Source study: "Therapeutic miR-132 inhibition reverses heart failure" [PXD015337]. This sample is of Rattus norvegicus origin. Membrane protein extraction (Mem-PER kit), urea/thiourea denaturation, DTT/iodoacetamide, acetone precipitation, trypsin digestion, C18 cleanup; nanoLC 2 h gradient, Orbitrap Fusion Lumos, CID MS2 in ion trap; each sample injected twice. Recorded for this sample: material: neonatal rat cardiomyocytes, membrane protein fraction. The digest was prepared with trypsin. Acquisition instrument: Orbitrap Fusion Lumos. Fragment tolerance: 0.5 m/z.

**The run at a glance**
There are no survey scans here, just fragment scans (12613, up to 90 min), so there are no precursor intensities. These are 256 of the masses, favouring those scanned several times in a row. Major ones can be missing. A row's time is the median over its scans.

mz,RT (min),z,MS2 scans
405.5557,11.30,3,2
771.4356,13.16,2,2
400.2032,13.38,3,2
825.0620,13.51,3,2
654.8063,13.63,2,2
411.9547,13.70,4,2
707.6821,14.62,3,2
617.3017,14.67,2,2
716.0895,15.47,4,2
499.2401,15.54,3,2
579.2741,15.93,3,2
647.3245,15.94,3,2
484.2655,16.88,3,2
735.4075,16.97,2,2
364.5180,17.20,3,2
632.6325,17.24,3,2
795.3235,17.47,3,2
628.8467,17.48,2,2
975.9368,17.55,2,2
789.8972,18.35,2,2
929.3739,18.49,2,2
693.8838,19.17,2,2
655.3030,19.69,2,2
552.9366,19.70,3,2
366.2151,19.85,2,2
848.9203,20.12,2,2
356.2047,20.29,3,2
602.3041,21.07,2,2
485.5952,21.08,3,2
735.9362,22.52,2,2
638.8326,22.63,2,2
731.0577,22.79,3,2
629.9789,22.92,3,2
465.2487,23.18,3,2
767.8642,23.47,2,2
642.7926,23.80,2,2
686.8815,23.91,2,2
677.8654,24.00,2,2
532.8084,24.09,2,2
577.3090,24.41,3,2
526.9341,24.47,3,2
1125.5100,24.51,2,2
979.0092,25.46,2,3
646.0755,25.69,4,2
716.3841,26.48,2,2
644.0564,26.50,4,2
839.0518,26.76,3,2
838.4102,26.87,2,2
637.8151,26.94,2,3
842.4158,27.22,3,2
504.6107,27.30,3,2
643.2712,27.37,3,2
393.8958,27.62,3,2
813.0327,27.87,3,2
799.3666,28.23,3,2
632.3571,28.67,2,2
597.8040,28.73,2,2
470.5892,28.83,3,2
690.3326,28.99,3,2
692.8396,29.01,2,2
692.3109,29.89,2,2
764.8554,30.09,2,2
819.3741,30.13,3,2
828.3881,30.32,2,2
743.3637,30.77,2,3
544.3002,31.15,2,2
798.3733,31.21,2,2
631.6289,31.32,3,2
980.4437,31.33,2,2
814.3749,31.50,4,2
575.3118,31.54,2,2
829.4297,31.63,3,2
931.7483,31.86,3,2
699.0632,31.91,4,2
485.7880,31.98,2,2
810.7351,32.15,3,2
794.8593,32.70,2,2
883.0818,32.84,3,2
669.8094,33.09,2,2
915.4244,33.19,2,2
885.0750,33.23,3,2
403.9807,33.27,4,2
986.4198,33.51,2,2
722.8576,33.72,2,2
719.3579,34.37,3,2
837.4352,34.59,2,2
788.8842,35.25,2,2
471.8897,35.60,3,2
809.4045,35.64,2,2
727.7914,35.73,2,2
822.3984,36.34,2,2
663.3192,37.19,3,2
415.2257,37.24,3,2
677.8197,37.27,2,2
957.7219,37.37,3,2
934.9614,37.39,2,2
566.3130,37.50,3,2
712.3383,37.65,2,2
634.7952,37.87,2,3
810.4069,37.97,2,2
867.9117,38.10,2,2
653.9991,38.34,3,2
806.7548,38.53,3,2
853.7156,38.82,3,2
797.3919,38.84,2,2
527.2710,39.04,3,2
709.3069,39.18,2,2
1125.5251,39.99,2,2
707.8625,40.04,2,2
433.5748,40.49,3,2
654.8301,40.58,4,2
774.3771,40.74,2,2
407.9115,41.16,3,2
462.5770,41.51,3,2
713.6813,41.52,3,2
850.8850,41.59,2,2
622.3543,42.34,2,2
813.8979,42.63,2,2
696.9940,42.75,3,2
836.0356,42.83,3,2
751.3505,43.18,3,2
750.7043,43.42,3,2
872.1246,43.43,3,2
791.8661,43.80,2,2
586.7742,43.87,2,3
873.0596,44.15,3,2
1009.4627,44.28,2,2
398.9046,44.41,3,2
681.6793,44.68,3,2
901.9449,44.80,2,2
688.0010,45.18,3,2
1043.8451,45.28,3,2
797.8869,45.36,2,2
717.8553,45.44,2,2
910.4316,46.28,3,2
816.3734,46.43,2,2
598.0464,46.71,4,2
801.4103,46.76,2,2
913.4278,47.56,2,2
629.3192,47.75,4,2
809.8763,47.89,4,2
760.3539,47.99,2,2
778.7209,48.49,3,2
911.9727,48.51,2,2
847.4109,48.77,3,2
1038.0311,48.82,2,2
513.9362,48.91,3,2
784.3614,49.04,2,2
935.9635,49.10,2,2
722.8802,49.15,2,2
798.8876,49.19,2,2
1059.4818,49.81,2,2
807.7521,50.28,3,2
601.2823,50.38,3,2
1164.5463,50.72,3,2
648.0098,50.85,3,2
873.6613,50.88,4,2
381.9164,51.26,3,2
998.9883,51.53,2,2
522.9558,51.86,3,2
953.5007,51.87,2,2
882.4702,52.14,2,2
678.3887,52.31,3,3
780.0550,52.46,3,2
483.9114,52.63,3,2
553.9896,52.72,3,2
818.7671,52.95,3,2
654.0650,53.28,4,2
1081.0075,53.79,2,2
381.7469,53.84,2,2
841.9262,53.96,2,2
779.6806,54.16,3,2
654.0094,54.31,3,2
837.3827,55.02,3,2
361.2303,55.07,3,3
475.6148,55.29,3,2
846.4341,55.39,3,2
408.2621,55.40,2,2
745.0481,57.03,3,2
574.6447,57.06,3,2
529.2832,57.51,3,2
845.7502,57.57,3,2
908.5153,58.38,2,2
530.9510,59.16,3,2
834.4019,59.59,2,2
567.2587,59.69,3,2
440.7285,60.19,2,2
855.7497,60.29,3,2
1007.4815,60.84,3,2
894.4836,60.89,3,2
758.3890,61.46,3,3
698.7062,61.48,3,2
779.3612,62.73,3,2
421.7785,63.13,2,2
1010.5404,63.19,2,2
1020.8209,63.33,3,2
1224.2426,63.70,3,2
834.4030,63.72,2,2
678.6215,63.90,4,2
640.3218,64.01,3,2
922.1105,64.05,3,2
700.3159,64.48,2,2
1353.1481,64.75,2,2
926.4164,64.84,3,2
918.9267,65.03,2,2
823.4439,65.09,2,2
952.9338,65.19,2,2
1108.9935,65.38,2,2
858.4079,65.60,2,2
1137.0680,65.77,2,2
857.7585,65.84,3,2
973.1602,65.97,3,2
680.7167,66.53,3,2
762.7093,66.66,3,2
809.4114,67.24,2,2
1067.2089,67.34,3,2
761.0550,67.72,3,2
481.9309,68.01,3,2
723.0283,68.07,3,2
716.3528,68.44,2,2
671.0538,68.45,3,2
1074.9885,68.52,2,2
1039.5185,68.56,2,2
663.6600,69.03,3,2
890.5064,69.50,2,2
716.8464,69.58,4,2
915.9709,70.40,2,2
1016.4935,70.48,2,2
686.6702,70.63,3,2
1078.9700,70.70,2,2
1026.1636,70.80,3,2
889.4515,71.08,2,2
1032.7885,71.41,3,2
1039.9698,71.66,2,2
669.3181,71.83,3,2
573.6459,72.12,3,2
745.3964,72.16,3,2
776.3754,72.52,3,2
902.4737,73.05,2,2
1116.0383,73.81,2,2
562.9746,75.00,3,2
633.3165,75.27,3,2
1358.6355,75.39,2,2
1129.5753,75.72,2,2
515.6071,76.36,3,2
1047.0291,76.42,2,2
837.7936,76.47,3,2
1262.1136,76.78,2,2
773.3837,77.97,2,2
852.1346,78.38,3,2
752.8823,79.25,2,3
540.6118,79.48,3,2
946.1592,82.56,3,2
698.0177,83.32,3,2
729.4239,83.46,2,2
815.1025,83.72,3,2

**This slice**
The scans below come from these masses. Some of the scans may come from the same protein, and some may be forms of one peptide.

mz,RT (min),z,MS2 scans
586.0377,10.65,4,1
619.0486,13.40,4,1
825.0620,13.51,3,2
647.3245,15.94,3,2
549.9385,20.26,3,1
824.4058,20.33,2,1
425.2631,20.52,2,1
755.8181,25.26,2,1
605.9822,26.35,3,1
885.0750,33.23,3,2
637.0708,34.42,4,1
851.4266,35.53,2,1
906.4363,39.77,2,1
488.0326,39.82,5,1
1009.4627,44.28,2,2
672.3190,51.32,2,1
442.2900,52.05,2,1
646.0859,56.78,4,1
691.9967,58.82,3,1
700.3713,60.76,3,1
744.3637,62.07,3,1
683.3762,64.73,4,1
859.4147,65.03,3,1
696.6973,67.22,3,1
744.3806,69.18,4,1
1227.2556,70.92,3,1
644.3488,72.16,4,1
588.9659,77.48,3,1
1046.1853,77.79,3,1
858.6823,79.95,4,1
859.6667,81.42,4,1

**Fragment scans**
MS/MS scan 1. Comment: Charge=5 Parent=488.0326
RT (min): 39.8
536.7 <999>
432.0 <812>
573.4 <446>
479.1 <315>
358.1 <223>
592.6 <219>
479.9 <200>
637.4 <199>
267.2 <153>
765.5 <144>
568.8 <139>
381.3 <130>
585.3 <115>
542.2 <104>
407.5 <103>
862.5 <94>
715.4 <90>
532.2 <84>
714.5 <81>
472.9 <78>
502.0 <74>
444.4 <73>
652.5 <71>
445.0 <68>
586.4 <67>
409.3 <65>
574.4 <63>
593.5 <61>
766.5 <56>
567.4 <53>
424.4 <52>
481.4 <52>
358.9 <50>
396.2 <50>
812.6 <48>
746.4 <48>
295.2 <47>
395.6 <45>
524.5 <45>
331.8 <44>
Fragment annotation:
ion	m/z
b2	295.2
b5++	331.8
y3	381.3
b3	396.2
y7++	407.5
b7++	444.4
y12+++	479.1
y9++	524.5
b13+++	542.2
y5-H2O	567.4
y5	585.3
y15+++ or y10++	592.6
b13++	812.6
Rank 1: FFTHEPQDIHHFSPMGFPHK
Match confidence: 99%

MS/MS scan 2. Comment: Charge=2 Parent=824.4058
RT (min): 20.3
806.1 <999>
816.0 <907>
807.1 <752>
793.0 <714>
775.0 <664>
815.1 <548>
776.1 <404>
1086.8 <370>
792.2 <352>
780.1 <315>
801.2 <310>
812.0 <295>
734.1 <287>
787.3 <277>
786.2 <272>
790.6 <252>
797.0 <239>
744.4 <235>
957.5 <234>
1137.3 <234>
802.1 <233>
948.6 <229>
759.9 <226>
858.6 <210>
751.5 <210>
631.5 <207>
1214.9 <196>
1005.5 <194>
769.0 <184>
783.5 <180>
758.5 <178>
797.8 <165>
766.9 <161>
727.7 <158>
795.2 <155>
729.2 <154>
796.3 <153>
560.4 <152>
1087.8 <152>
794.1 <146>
Fragment annotation:
ion	m/z
y5	560.4
y6	631.5
y7	744.4
b7	790.6
p-H2O++	815.1
y8	858.6
y9	957.5
y10	1086.8
y10 iso1	1087.8
y11	1214.9
Rank 1: C(cam)SGEKEVNLAVENAK
Match confidence: 99%

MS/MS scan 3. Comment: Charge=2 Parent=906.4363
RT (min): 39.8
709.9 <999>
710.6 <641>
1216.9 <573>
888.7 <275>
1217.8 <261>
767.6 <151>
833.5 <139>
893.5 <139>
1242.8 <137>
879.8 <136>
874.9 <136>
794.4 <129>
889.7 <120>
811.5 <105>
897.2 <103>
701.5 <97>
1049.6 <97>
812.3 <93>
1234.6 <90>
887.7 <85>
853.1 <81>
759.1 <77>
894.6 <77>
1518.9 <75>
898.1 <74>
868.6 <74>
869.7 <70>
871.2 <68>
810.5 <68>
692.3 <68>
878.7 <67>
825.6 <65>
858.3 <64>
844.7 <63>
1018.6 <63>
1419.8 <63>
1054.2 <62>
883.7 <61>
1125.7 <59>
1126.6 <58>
Fragment annotation:
ion	m/z
y13++	709.9
y14++	767.6
y6	794.4
b15++	833.5
y7	893.5
y7 iso1	894.6
p-H2O++	897.2
b10	1018.6
y9	1049.6
y11	1234.6
b12-H2O	1242.8
b14	1518.9
Rank 1: MFDPSGQGVVNKEEFK
Match confidence: 99%

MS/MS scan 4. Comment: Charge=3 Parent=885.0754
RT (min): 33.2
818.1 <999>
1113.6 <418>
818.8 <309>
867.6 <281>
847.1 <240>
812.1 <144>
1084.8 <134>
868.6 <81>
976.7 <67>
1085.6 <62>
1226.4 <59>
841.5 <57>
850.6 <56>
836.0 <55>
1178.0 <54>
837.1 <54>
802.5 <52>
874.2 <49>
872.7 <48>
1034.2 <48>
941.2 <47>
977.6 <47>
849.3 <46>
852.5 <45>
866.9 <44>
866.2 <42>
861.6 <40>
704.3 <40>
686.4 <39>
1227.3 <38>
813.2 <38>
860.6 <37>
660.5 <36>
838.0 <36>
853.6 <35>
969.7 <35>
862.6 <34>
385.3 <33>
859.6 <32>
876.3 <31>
Fragment annotation:
ion	m/z
y6	660.5
y8	802.5
y24+++	818.1
y25+++	847.1
y17++	867.6
y18++	941.2
y19++	976.7
y20++	1034.2
y21++	1084.8
y24++	1226.4
Rank 1: DSPGETDAFGNSEGKEMVAAGDNKVK
Match confidence: 90%

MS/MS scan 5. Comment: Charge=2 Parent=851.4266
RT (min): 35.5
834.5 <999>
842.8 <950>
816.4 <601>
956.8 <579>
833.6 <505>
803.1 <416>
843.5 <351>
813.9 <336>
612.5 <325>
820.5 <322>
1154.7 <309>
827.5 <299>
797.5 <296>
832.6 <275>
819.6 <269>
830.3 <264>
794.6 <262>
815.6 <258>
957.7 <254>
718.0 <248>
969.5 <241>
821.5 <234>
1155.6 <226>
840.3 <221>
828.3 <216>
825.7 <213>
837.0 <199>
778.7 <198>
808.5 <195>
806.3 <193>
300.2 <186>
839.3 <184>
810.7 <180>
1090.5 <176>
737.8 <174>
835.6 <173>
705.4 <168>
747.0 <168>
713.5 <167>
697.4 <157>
Fragment annotation:
ion	m/z
b3-H2O	300.2
y6	612.5
a7	705.4
y7	713.5
p-H2O++	842.8
y9	969.5
b10	1090.5
y11	1154.7
y11 iso1	1155.6
Rank 1: SETMVNAQQTPLGTPK
Match confidence: 90%

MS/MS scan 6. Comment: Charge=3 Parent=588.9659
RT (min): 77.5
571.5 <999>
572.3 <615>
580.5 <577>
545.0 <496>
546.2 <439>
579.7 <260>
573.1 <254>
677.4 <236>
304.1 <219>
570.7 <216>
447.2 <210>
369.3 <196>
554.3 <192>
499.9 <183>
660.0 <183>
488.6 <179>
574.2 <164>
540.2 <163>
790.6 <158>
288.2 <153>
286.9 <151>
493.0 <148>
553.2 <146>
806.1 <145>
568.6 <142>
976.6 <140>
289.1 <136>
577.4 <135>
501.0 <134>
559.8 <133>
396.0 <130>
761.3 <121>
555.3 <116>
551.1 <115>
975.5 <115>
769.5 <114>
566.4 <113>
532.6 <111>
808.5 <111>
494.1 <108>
Fragment annotation:
ion	m/z
y7++ or b8++	396.0
y4	447.2
b10++	488.6
b11++	545.0
y11++	580.5
b13++	660.0
y6	677.4
b10	975.5
Rank 1: IAEGFSDAALIMVDNAK
Match confidence: 90%

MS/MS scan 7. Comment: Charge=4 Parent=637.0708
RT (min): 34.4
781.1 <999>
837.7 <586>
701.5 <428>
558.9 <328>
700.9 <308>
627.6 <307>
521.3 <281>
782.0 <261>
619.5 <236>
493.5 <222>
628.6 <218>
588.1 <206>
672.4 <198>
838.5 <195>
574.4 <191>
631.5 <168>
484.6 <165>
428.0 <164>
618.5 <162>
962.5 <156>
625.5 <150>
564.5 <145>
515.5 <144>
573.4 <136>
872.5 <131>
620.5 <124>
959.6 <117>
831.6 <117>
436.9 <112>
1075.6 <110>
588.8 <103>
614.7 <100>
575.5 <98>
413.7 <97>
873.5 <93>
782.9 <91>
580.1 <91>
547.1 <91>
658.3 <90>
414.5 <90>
Fragment annotation:
ion	m/z
y7++	413.7
b9++	436.9
b10++	493.5
y15+++	558.9
y17+++	625.5
y12++ or b7	672.4
y13++	700.9
y14++	781.1
y15++	837.7
b9	872.5
b9 iso1	873.5
Rank 1: SAKEQGATVLC(cam)GGEPYAPEDPKLK
Match confidence: 60%
Other candidates: anything else (confidence 40%)

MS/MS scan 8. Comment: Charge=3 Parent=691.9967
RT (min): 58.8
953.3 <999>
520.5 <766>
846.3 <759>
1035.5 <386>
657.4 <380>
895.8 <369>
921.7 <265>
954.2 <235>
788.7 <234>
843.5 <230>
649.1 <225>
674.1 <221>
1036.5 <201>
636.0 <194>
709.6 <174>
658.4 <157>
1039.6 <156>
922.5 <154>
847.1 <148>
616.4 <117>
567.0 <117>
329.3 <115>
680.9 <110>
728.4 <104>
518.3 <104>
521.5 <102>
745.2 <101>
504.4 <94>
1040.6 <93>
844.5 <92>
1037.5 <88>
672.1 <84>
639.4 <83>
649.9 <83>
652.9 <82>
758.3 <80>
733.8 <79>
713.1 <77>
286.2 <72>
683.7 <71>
Fragment annotation:
ion	m/z
y5++	329.3
b9++	518.3
y9++	520.5
b10++	567.0
b11++	616.4
y5-H2O	639.4
y5	657.4
y5 iso1	658.4
b12++	674.1
b13++	709.6
y6	728.4
y13++	733.8
b14++	758.3
y7	843.5
y7 iso1	844.5
y16++	921.7
b9	1035.5
b9 iso1	1036.5
y9	1039.6
y9 iso1	1040.6
Rank 1: TMDEMGKEIPVDAPWQAR
Match confidence: 99%

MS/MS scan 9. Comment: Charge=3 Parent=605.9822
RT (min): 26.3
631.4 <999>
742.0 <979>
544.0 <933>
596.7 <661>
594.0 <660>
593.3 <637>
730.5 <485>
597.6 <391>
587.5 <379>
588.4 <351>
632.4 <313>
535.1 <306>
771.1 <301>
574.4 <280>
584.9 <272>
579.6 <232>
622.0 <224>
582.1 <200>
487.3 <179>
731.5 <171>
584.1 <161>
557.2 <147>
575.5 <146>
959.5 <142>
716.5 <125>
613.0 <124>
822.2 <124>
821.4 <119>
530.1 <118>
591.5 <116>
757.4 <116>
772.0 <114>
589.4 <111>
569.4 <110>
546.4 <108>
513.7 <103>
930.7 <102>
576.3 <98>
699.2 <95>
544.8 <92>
Fragment annotation:
ion	m/z
b9++	487.3
b10++	544.0
y5	574.4
b11++	593.3
b12-H2O++	613.0
b12++	622.0
y6	631.4
y6 iso1	632.4
b7	716.5
y7	730.5
y7 iso1	731.5
b15++	771.1
b16++	821.4
Rank 1: TGRDQASEQLVGGQLTR
Match confidence: 99%

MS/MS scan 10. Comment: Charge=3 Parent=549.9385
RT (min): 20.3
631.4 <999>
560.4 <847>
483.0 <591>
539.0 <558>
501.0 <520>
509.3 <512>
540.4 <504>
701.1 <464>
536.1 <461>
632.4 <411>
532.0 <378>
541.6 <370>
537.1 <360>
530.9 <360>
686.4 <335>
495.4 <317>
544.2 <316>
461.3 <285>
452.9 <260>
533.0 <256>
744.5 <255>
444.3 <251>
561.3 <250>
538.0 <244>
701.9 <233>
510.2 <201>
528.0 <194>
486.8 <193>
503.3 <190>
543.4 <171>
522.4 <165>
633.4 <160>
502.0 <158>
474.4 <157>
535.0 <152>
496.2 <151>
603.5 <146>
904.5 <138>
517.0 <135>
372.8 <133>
Fragment annotation:
ion	m/z
y7++	372.8
b8++	452.9
y4	461.3
b9++	509.3
y10-H2O++	535.0
y5	560.4
y5 iso1	561.3
y6	631.4
y6 iso1	632.4
y13++	701.1
y7 or y14++	744.5
b8	904.5
Rank 1: C(cam)SGEKEVNLAVENAK
Match confidence: 90%

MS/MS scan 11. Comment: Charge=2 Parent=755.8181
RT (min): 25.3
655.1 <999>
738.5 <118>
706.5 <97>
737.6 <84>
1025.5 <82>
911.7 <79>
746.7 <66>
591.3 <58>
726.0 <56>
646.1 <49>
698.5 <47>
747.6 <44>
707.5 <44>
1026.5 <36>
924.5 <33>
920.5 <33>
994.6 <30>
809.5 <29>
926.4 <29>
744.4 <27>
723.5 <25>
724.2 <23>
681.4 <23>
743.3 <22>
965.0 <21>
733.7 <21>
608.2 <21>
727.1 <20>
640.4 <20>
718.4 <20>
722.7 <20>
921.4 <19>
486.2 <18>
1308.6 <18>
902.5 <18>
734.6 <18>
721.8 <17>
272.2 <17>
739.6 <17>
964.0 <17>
Fragment annotation:
ion	m/z
a3	272.2
b5	486.2
y6	591.3
y13++	655.1
y14++	698.5
y7	738.5
y7 iso1	739.6
y8	809.5
b9-H2O	902.5
b9	920.5
b9 iso1	921.4
y9	924.5
y10	1025.5
y10 iso1	1026.5
Rank 1: DSPGETDAFGNSEGK
Match confidence: 99%

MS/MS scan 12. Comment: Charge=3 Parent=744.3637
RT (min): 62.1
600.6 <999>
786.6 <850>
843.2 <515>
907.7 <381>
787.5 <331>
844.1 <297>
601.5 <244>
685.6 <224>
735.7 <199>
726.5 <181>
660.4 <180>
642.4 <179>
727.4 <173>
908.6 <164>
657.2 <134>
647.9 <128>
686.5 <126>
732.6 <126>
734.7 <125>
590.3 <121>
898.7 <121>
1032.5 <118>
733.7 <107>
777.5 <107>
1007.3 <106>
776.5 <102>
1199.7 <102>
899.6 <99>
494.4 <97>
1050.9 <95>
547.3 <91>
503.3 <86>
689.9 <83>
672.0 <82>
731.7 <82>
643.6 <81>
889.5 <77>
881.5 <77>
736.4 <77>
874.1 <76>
Fragment annotation:
ion	m/z
y9++	494.4
b5	547.3
y11++	600.6
y12++	657.2
b6	660.4
y13++	685.6
y15++	786.6
y16++	843.2
y17++	907.7
y19++	1007.3
b10	1032.5
y20++	1050.9
y11	1199.7
Rank 1: MSAQELSN(deam)GIPDSGHLYAALR
Match confidence: 90%

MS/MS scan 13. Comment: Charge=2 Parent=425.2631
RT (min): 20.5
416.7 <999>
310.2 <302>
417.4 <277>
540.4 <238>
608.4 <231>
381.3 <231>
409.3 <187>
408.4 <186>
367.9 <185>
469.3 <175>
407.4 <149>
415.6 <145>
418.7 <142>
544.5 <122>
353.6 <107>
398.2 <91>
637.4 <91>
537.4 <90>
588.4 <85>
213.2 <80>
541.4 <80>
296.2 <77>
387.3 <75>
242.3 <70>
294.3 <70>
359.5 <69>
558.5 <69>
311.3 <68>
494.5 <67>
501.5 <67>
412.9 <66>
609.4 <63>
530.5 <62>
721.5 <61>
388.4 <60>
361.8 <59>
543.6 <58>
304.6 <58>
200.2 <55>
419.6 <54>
Fragment annotation:
ion	m/z
y2	213.2
b2	242.3
y3	310.2
b7++	367.9
y4	381.3
p-H2O++	416.7
b4	469.3
b5	540.4
b5 iso1	541.4
y6	608.4
y6 iso1	609.4
b6	637.4
Rank 1: LKVQAPPP
Match confidence: 98%

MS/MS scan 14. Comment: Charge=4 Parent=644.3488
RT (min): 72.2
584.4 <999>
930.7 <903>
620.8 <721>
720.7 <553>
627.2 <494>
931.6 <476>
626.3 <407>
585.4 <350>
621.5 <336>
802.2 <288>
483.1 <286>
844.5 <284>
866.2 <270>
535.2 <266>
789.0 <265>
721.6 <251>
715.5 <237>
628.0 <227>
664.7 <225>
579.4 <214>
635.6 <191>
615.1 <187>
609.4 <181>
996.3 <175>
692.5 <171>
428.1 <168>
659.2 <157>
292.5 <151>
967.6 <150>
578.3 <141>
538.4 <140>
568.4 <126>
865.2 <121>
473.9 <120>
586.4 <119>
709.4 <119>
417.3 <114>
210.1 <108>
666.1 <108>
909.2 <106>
Fragment annotation:
ion	m/z
b14+++	535.2
y9++	568.4
y5	584.4
y5 iso1	585.4
b16+++	620.8
b17+++	664.7
y6	715.5
b13++ or b19+++	720.7
b14++	802.2
y7	844.5
b15++	866.2
b16++	930.7
b17++	996.3
Rank 1: KLKPNPSLLFSDVYQEMPAQLR
Match confidence: 60%
Other candidates: anything else (confidence 40%)

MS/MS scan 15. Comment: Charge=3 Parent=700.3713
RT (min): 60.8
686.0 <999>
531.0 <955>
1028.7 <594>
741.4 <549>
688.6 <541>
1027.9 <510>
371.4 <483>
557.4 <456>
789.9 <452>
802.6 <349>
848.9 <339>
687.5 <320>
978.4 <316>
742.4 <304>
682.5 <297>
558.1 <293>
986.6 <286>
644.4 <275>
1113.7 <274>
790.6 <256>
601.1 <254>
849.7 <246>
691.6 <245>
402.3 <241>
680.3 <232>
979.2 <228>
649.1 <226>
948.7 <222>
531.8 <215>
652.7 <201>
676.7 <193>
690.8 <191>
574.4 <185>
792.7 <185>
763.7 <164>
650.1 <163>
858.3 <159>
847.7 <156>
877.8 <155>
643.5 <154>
Fragment annotation:
ion	m/z
y5	574.4
y11++	601.1
y12++	644.4
y6	687.5
b17++	763.7
y16-H2O++	792.7
b20++	948.7
b12	986.6
y10	1113.7
Rank 1: AKGPGSGGLSSSPSEILQELGK
Match confidence: 90%

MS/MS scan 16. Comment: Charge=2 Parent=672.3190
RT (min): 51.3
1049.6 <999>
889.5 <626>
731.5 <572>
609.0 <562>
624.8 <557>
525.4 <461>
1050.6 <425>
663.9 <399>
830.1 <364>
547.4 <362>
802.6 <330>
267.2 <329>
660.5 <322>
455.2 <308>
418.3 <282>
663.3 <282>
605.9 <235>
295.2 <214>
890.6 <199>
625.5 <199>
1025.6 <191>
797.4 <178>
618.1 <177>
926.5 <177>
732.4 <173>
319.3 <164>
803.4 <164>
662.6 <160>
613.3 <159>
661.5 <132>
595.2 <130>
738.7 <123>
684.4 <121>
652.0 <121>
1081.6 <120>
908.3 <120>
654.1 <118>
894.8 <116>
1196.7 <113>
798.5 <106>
Fragment annotation:
ion	m/z
a2	267.2
b2	295.2
y3	319.3
y4	418.3
b3	455.2
y10++	525.4
y5	547.4
b5-H2O	595.2
b5	613.3
y6	660.5
y6 iso1	661.5
p-H2O++	663.3
b6	684.4
y7	731.5
y7 iso1	732.4
b7	797.4
b7 iso1	798.5
y8	802.6
y8 iso1	803.4
y9	889.5
y9 iso1	890.6
b8	926.5
b9	1025.6
y10	1049.6
y10 iso1	1050.6
y11	1196.7
Rank 1: FFC(cam)SAALEVDGK
Match confidence: 99%

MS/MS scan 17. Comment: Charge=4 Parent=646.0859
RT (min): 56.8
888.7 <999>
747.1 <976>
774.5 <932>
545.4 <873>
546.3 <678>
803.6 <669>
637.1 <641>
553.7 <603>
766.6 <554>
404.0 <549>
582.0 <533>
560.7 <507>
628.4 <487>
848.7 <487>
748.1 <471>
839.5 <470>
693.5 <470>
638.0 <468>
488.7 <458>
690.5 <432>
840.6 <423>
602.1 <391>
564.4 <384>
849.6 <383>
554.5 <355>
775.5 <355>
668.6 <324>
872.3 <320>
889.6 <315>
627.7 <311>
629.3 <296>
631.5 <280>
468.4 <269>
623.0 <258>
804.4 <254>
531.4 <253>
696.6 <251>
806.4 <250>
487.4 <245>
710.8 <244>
Fragment annotation:
ion	m/z
b4	487.4
b10++	545.4
y4	564.4
b11++	602.1
y11++	690.5
y5	693.5
y12++	747.1
b14++	774.5
y13++	803.6
y6	806.4
b8	839.5
y14++	872.3
b16++	888.7
Rank 1: RC(cam)LGPPSAHLLSEELDLEFNKR
Match confidence: 99%

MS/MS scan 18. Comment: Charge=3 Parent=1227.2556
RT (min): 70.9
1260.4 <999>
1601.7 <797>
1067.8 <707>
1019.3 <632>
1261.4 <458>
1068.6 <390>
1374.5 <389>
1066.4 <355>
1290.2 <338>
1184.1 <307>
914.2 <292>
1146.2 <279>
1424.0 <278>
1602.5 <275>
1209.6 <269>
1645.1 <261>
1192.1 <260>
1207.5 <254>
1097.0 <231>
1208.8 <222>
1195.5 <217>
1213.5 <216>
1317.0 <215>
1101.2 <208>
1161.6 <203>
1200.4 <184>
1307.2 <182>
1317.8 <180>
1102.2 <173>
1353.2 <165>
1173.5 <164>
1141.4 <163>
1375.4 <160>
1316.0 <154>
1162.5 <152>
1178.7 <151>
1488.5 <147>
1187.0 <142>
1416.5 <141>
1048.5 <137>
Fragment annotation:
ion	m/z
y17++	914.2
y19++	1019.3
b9	1048.5
y29+++	1067.8
y31+++	1146.2
b10 or b20++	1161.6
y32+++	1184.1
y23++	1260.4
y24++	1317.0
y25++	1374.5
y26++	1424.0
y27++	1488.5
y29++	1601.7
y30++	1645.1
Rank 1: MLFSPEEVDLPQEQPLPDQQGSPKPGEESLSDR
Match confidence: 90%

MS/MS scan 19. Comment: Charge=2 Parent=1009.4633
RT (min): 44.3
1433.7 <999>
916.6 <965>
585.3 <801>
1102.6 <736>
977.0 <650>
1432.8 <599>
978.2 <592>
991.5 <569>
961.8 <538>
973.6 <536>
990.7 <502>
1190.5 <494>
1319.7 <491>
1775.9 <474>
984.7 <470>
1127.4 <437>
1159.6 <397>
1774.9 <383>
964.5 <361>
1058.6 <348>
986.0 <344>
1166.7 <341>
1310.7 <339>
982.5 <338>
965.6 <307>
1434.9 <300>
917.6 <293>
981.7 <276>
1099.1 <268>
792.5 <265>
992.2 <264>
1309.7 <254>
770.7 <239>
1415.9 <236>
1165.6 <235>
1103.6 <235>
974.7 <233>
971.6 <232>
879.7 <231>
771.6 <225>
Fragment annotation:
ion	m/z
y5	585.3
y8 or b9	916.6
b10	973.6
b10 iso1	974.7
y10	1102.6
y10 iso1	1103.6
y11	1159.6
y12	1319.7
y13	1432.8
b14	1433.7
b14 iso1	1434.9
b17	1774.9
b17 iso1	1775.9
Rank 1: EQGATVLC(cam)GGEPYAPEDPK
Match confidence: 90%

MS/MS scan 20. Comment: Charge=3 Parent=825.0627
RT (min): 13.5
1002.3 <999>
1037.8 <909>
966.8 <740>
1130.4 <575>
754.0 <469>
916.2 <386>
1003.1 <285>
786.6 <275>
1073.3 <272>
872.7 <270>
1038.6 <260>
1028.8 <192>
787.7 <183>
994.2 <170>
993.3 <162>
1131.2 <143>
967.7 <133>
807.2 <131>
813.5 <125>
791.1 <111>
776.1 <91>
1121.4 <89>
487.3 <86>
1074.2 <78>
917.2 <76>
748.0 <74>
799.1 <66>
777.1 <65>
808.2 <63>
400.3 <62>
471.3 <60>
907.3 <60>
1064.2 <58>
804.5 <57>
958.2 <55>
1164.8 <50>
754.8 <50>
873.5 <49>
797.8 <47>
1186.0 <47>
Fragment annotation:
ion	m/z
b4	400.3
b5	471.3
y4	487.3
y22+++	754.0
y14++	786.6
y7-H2O	804.5
y16++	872.7
y17++	916.2
y18++	966.8
b20++	994.2
y19++	1002.3
y20++	1037.8
y21-H2O++	1064.2
y21++	1073.3
y22++	1130.4
Rank 1: LTNAAATSGDGYRGQTSPHTPNEK
Match confidence: 90%

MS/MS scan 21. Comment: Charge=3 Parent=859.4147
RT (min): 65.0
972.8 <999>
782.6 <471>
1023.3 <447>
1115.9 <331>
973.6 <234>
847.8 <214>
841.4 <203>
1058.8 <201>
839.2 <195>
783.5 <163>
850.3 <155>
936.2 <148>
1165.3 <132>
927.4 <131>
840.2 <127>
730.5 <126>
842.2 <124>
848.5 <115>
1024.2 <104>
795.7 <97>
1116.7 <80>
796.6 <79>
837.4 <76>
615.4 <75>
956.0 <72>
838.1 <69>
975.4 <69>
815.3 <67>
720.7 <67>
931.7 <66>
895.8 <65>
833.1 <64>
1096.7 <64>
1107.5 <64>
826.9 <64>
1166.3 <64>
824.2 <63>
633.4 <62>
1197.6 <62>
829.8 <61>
Fragment annotation:
ion	m/z
b6	633.4
y12++	730.5
y13++	795.7
b15-H2O++	826.9
b8-NH3	841.4
b8-NH3 iso1	842.2
y16++	972.8
y17++	1023.3
y18++	1058.8
y19++	1115.9
y20++	1165.3
Rank 1: C(cam)SVNATPQQMPQAEKEVENFLR
Match confidence: 90%

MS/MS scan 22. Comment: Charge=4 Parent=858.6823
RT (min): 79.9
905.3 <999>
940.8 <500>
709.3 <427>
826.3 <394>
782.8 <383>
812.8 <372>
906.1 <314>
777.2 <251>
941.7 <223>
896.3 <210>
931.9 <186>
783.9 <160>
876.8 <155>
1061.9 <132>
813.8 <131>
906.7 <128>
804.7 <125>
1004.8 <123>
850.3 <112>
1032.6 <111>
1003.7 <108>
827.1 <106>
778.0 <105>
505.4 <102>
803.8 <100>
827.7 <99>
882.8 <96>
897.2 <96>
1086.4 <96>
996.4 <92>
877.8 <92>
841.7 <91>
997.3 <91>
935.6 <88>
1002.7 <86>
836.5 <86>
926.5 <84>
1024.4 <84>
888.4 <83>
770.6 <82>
Fragment annotation:
ion	m/z
y13++	709.3
b8	770.6
b14++	777.2
y14++	782.8
b15++	812.8
y15++	826.3
y16++	876.8
y24+++	888.4
y17++	905.3
y18++	940.8
y19++	1004.8
b10	1032.6
y20++	1061.9
Rank 1: KEEVGGAVYVFMNQAGTSFPDQPSLLLHGPSR
Match confidence: 90%

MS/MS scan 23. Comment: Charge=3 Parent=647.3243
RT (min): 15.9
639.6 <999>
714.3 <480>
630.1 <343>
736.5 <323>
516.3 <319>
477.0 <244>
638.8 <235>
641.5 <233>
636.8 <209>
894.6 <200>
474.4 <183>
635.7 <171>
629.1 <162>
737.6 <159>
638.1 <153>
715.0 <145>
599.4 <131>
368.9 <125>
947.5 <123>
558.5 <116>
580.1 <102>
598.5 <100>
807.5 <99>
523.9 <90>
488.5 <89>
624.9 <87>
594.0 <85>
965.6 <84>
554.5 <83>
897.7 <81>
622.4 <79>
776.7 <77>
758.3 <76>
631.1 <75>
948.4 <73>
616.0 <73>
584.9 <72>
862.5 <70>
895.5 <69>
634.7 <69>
Fragment annotation:
ion	m/z
y6++	368.9
b9++	488.5
b10++	523.9
b11-H2O++	558.5
b12-H2O++	594.0
y5-NH3	622.4
y5	639.6
p-H2O+++	641.5
y6	736.5
y6 iso1	737.6
b15++	776.7
y7	807.5
b8	862.5
y8	894.6
y8 iso1	895.5
b17++	897.7
y9	965.6
Rank 1: RIC(cam)GTGGC(cam)LASAPLHQNK
Match confidence: 90%

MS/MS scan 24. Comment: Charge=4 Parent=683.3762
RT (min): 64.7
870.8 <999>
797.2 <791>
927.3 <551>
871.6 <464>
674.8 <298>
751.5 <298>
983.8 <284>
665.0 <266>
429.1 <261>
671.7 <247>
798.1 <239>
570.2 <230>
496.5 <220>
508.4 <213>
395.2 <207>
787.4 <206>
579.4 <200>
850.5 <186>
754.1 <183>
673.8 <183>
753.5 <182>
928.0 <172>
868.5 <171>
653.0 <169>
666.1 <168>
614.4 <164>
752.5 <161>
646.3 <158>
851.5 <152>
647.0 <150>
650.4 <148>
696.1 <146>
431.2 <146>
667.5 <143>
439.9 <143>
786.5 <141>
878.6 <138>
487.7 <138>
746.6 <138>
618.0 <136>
Fragment annotation:
ion	m/z
b8++	439.9
b9++	496.5
y11++	696.1
y12++	753.5
y13++	797.2
y14++	870.8
b8	878.6
y15++	927.3
y16++	983.8
Rank 1: KLKPNPSLLFSDVYQEMPAQLRR
Match confidence: 90%

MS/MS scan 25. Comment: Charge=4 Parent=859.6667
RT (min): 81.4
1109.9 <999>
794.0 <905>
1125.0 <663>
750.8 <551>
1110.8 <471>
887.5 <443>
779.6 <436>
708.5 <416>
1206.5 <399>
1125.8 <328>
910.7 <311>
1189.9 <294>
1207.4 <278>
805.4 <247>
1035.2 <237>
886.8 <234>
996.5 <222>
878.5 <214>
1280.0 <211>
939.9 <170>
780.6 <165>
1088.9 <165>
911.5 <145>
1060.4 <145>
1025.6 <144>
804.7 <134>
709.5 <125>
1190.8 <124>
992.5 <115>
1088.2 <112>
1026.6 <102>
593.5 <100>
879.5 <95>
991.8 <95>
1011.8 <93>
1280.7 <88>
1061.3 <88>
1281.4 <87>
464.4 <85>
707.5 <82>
Fragment annotation:
ion	m/z
y3	464.4
y4	593.5
y5	708.5
y5 iso1	709.5
y6	779.6
y6 iso1	780.6
y7	878.5
y7 iso1	879.5
b23+++	886.8
b17++	939.9
b26+++	991.8
b18++	996.5
y8	1025.6
y8 iso1	1026.6
b19++	1060.4
b28+++	1088.2
b20++	1125.0
b21++	1206.5
b22++	1280.0
Rank 1: LYSEEKPLEAVPHLEAALQEYFVADEEC(cam)R
Match confidence: 90%

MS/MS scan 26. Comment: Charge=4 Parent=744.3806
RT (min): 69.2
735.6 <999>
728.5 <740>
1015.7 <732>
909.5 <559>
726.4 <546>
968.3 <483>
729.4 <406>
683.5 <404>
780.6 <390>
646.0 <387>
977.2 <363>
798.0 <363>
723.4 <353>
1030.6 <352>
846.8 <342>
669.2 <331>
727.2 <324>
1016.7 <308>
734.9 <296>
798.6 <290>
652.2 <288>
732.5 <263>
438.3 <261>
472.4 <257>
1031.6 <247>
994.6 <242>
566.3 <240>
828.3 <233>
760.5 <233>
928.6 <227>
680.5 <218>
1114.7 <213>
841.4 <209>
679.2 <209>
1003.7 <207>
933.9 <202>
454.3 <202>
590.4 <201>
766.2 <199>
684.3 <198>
Fragment annotation:
ion	m/z
y4	438.3
y5	566.3
y17+++	669.2
y6	679.2
b19+++	732.5
b20+++	766.2
y7	780.6
b14++	828.3
y8	909.5
b16++	933.9
b17++	977.2
Rank 1: VTHTGIFTLYSYRDPNSIETLQSFGK
Match confidence: 90%

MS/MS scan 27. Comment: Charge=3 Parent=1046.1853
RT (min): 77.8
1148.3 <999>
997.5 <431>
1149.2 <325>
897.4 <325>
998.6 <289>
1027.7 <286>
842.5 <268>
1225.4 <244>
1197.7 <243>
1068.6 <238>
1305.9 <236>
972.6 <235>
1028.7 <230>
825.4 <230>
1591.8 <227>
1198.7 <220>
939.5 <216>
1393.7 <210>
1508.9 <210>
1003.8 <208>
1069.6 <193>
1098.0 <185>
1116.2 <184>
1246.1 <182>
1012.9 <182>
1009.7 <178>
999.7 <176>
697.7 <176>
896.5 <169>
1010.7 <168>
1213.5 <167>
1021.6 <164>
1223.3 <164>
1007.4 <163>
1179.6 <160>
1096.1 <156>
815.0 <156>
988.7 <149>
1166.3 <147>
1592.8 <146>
Fragment annotation:
ion	m/z
y13++	697.7
b16++	815.0
b8-NH3	825.4
b8	842.5
y9	997.5
y9 iso1	998.6
y10	1068.6
y10 iso1	1069.6
y21++	1098.0
y22++	1148.3
y11-H2O	1179.6
y23++ or y11	1197.7
y13	1393.7
y14	1508.9
Rank 1: NSVSQNLVTINSGSNIDPVEAPEGYVAFSK
Match confidence: 60%
Other candidates: anything else (confidence 40%)

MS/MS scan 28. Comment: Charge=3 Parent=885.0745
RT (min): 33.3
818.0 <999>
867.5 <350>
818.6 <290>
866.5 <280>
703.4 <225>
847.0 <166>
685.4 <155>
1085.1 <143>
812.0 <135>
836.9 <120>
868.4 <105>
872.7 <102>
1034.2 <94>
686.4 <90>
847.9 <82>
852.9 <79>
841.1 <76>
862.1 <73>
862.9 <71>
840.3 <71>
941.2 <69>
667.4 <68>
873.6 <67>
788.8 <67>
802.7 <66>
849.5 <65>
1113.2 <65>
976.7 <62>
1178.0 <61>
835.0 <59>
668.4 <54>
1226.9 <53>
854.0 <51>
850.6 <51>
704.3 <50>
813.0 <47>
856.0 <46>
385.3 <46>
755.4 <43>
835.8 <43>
The same precursor as scan 4 and at about the same time. Recurring here: scan 4's y17++, y18++, y19++, y20++, y24+++ and y25+++.
Fragment annotation:
ion	m/z
b8-H2O	755.4
y24+++	818.0
y25+++	847.0
y17++	867.5
y18++	941.2
y19++	976.7
y20++	1034.2
Rank 1: DSPGETDAFGNSEGKEMVAAGDNKVK
Match confidence: 60%
Other candidates: anything else (confidence 40%)

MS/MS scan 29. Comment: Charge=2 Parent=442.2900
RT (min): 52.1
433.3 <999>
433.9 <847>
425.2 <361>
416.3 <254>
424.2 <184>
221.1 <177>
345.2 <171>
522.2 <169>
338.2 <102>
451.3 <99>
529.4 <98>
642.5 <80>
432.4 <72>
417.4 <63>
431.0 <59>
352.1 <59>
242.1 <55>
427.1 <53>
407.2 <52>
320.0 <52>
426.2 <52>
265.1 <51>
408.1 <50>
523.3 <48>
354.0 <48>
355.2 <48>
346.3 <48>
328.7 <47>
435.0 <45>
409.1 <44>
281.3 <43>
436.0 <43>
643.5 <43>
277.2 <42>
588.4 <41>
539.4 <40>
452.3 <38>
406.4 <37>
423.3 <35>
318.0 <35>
Fragment annotation:
ion	m/z
b2	242.1
b3-NH3	338.2
y3	345.2
y4	416.3
y4 iso1	417.4
p-H2O++	433.3
b4-NH3	451.3
b4-NH3 iso1	452.3
y5	529.4
b5	539.4
y6	642.5
y6 iso1	643.5
Rank 1: QLLLAGLR
Match confidence: 98%

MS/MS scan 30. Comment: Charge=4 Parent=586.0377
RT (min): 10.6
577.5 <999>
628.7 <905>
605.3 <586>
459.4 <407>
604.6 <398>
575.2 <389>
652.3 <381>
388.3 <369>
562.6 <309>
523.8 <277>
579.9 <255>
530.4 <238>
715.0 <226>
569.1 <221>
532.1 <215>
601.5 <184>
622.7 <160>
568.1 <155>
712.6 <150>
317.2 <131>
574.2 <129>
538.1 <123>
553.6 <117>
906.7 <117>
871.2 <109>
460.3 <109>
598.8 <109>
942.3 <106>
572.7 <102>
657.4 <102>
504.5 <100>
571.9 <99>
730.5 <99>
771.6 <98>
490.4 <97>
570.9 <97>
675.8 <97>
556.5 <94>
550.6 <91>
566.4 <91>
Fragment annotation:
ion	m/z
y3	317.2
y4	388.3
y5	459.4
y5 iso1	460.3
y6	530.4
y16+++	562.6
y7	601.5
b17+++	628.7
b18+++	652.3
b6	657.4
b12++	712.6
y20+++	715.0
y8	730.5
b15++	871.2
b16++	906.7
Rank 1: AQLKTDSEC(cam)RPHSTEAAAAAAR
Match confidence: 99%

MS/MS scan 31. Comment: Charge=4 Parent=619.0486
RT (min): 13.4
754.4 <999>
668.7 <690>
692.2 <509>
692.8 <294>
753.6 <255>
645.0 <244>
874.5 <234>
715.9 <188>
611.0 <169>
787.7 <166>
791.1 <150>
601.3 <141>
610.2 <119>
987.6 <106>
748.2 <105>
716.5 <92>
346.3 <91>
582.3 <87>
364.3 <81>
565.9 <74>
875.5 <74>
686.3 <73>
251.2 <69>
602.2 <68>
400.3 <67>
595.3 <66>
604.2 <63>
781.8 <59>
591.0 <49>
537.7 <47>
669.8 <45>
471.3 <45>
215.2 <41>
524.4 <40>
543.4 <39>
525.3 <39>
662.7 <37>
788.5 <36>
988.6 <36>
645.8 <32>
The same neutral mass as scan 20, in a different charge state and at about the same time. Recurring here: scan 20's b4, b5 and y22+++.
Fragment annotation:
ion	m/z
b2	215.2
b4	400.3
b5	471.3
y16+++	582.3
y17+++	611.0
y18+++	645.0
b14++ or y19+++	668.7
y20+++	692.2
y21+++	715.9
y22+++	753.6
y23+++ or b9	787.7
Rank 1: LTNAAATSGDGYRGQTSPHTPNEK
Match confidence: 99%

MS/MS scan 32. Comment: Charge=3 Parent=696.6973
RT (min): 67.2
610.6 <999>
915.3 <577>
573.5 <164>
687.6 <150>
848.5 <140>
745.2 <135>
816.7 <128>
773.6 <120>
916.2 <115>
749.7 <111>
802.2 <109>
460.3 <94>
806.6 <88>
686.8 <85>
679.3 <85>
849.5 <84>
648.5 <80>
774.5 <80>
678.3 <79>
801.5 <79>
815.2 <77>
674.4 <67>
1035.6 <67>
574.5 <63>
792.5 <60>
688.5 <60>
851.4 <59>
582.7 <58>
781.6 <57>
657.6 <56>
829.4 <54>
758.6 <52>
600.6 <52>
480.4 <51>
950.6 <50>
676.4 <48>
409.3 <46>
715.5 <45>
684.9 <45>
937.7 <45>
Fragment annotation:
ion	m/z
y4	460.3
y5	573.5
y5 iso1	574.5
b5	600.6
y18+++	610.6
y6	686.8
y14++	687.6
b6	715.5
y15++	745.2
b15-H2O++	749.7
b15++	758.6
y7	773.6
y16++	801.5
b16++	815.2
y18++	915.3
Rank 1: VC(cam)NLIDSGAKEGASILLDGR
Match confidence: 90%

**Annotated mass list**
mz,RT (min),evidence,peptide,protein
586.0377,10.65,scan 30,AQLKTDSEC(cam)RPHSTEAAAAAAR,Clcc1
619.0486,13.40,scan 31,LTNAAATSGDGYRGQTSPHTPNEK,P3h1
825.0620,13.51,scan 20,LTNAAATSGDGYRGQTSPHTPNEK,P3h1
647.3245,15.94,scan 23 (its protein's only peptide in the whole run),RIC(cam)GTGGC(cam)LASAPLHQNK,Spryd7 (rests on one peptide)
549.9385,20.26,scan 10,C(cam)SGEKEVNLAVENAK,Aldh9a1
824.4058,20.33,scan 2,C(cam)SGEKEVNLAVENAK,Aldh9a1
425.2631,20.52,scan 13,LKVQAPPP,Icam1
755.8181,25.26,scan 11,DSPGETDAFGNSEGK,Gls
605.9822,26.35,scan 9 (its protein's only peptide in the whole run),TGRDQASEQLVGGQLTR,Mogs (rests on one peptide)
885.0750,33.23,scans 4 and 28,DSPGETDAFGNSEGKEMVAAGDNKVK,Gls
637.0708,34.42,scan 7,SAKEQGATVLC(cam)GGEPYAPEDPKLK (uncertain),"Aldh9a1, if the peptide is right"
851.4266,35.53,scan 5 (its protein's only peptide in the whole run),SETMVNAQQTPLGTPK,Palm (rests on one peptide)
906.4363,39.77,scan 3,MFDPSGQGVVNKEEFK,Myl7
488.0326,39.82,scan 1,FFTHEPQDIHHFSPMGFPHK,Clu
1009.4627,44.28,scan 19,EQGATVLC(cam)GGEPYAPEDPK,Aldh9a1
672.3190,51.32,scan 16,FFC(cam)SAALEVDGK,Icam1
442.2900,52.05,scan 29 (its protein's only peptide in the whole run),QLLLAGLR,Gag-Pol polyprotein (Q6TXG6) (rests on one peptide)
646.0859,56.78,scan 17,RC(cam)LGPPSAHLLSEELDLEFNKR,P3h1
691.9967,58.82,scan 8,TMDEMGKEIPVDAPWQAR,Maoa
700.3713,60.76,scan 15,AKGPGSGGLSSSPSEILQELGK,Gls
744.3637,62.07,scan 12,MSAQELSN(deam)GIPDSGHLYAALR,Pitrm1
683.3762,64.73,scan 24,KLKPNPSLLFSDVYQEMPAQLRR,Bckdha
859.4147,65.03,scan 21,C(cam)SVNATPQQMPQAEKEVENFLR,Pitrm1
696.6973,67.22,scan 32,VC(cam)NLIDSGAKEGASILLDGR,Aldh6a1
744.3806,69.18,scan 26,VTHTGIFTLYSYRDPNSIETLQSFGK,Pitrm1
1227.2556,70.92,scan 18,MLFSPEEVDLPQEQPLPDQQGSPKPGEESLSDR,P3h1
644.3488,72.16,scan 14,KLKPNPSLLFSDVYQEMPAQLR (uncertain),"Bckdha, if the peptide is right"
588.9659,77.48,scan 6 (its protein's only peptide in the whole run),IAEGFSDAALIMVDNAK,Emc8 (rests on one peptide)
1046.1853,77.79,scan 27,NSVSQNLVTINSGSNIDPVEAPEGYVAFSK (uncertain),"Tfrc, if the peptide is right"
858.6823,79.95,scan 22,KEEVGGAVYVFMNQAGTSFPDQPSLLLHGPSR,Itga3
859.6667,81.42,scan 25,LYSEEKPLEAVPHLEAALQEYFVADEEC(cam)R,P3h1

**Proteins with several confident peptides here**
- Scans 2, 10 and 19: 2 peptides of 4-trimethylaminobutyraldehyde dehydrogenase (Aldh9a1, Q9JLJ3). These scans cover residues 45-59 and 348-366 of its 494 residues. Scan 7 may belong here too.
- Scans 4, 11 and 15: 3 peptides of Glutaminase kidney isoform, mitochondrial (Gls, P13264). These scans cover residues 64-85 and 112-137 of its 674 residues. Scan 28 may belong here too.
- Scans 12, 21 and 26: 3 peptides of Presequence protease, mitochondrial (Pitrm1, A0A0G2K6D5). These scans cover residues 704-724, 779-800 and 910-935 of its 1035 residues.
- Scans 13 and 16: 2 peptides of Intercellular adhesion molecule 1 (Icam1, Q00238). These scans cover residues 380-391 and 538-545 of its 545 residues.
- Scans 17, 18, 20, 25 and 31: 4 peptides of Prolyl 3-hydroxylase 1 (P3h1, Q9R1J8). These scans cover residues 114-135, 207-235, 481-504 and 688-720 of its 728 residues.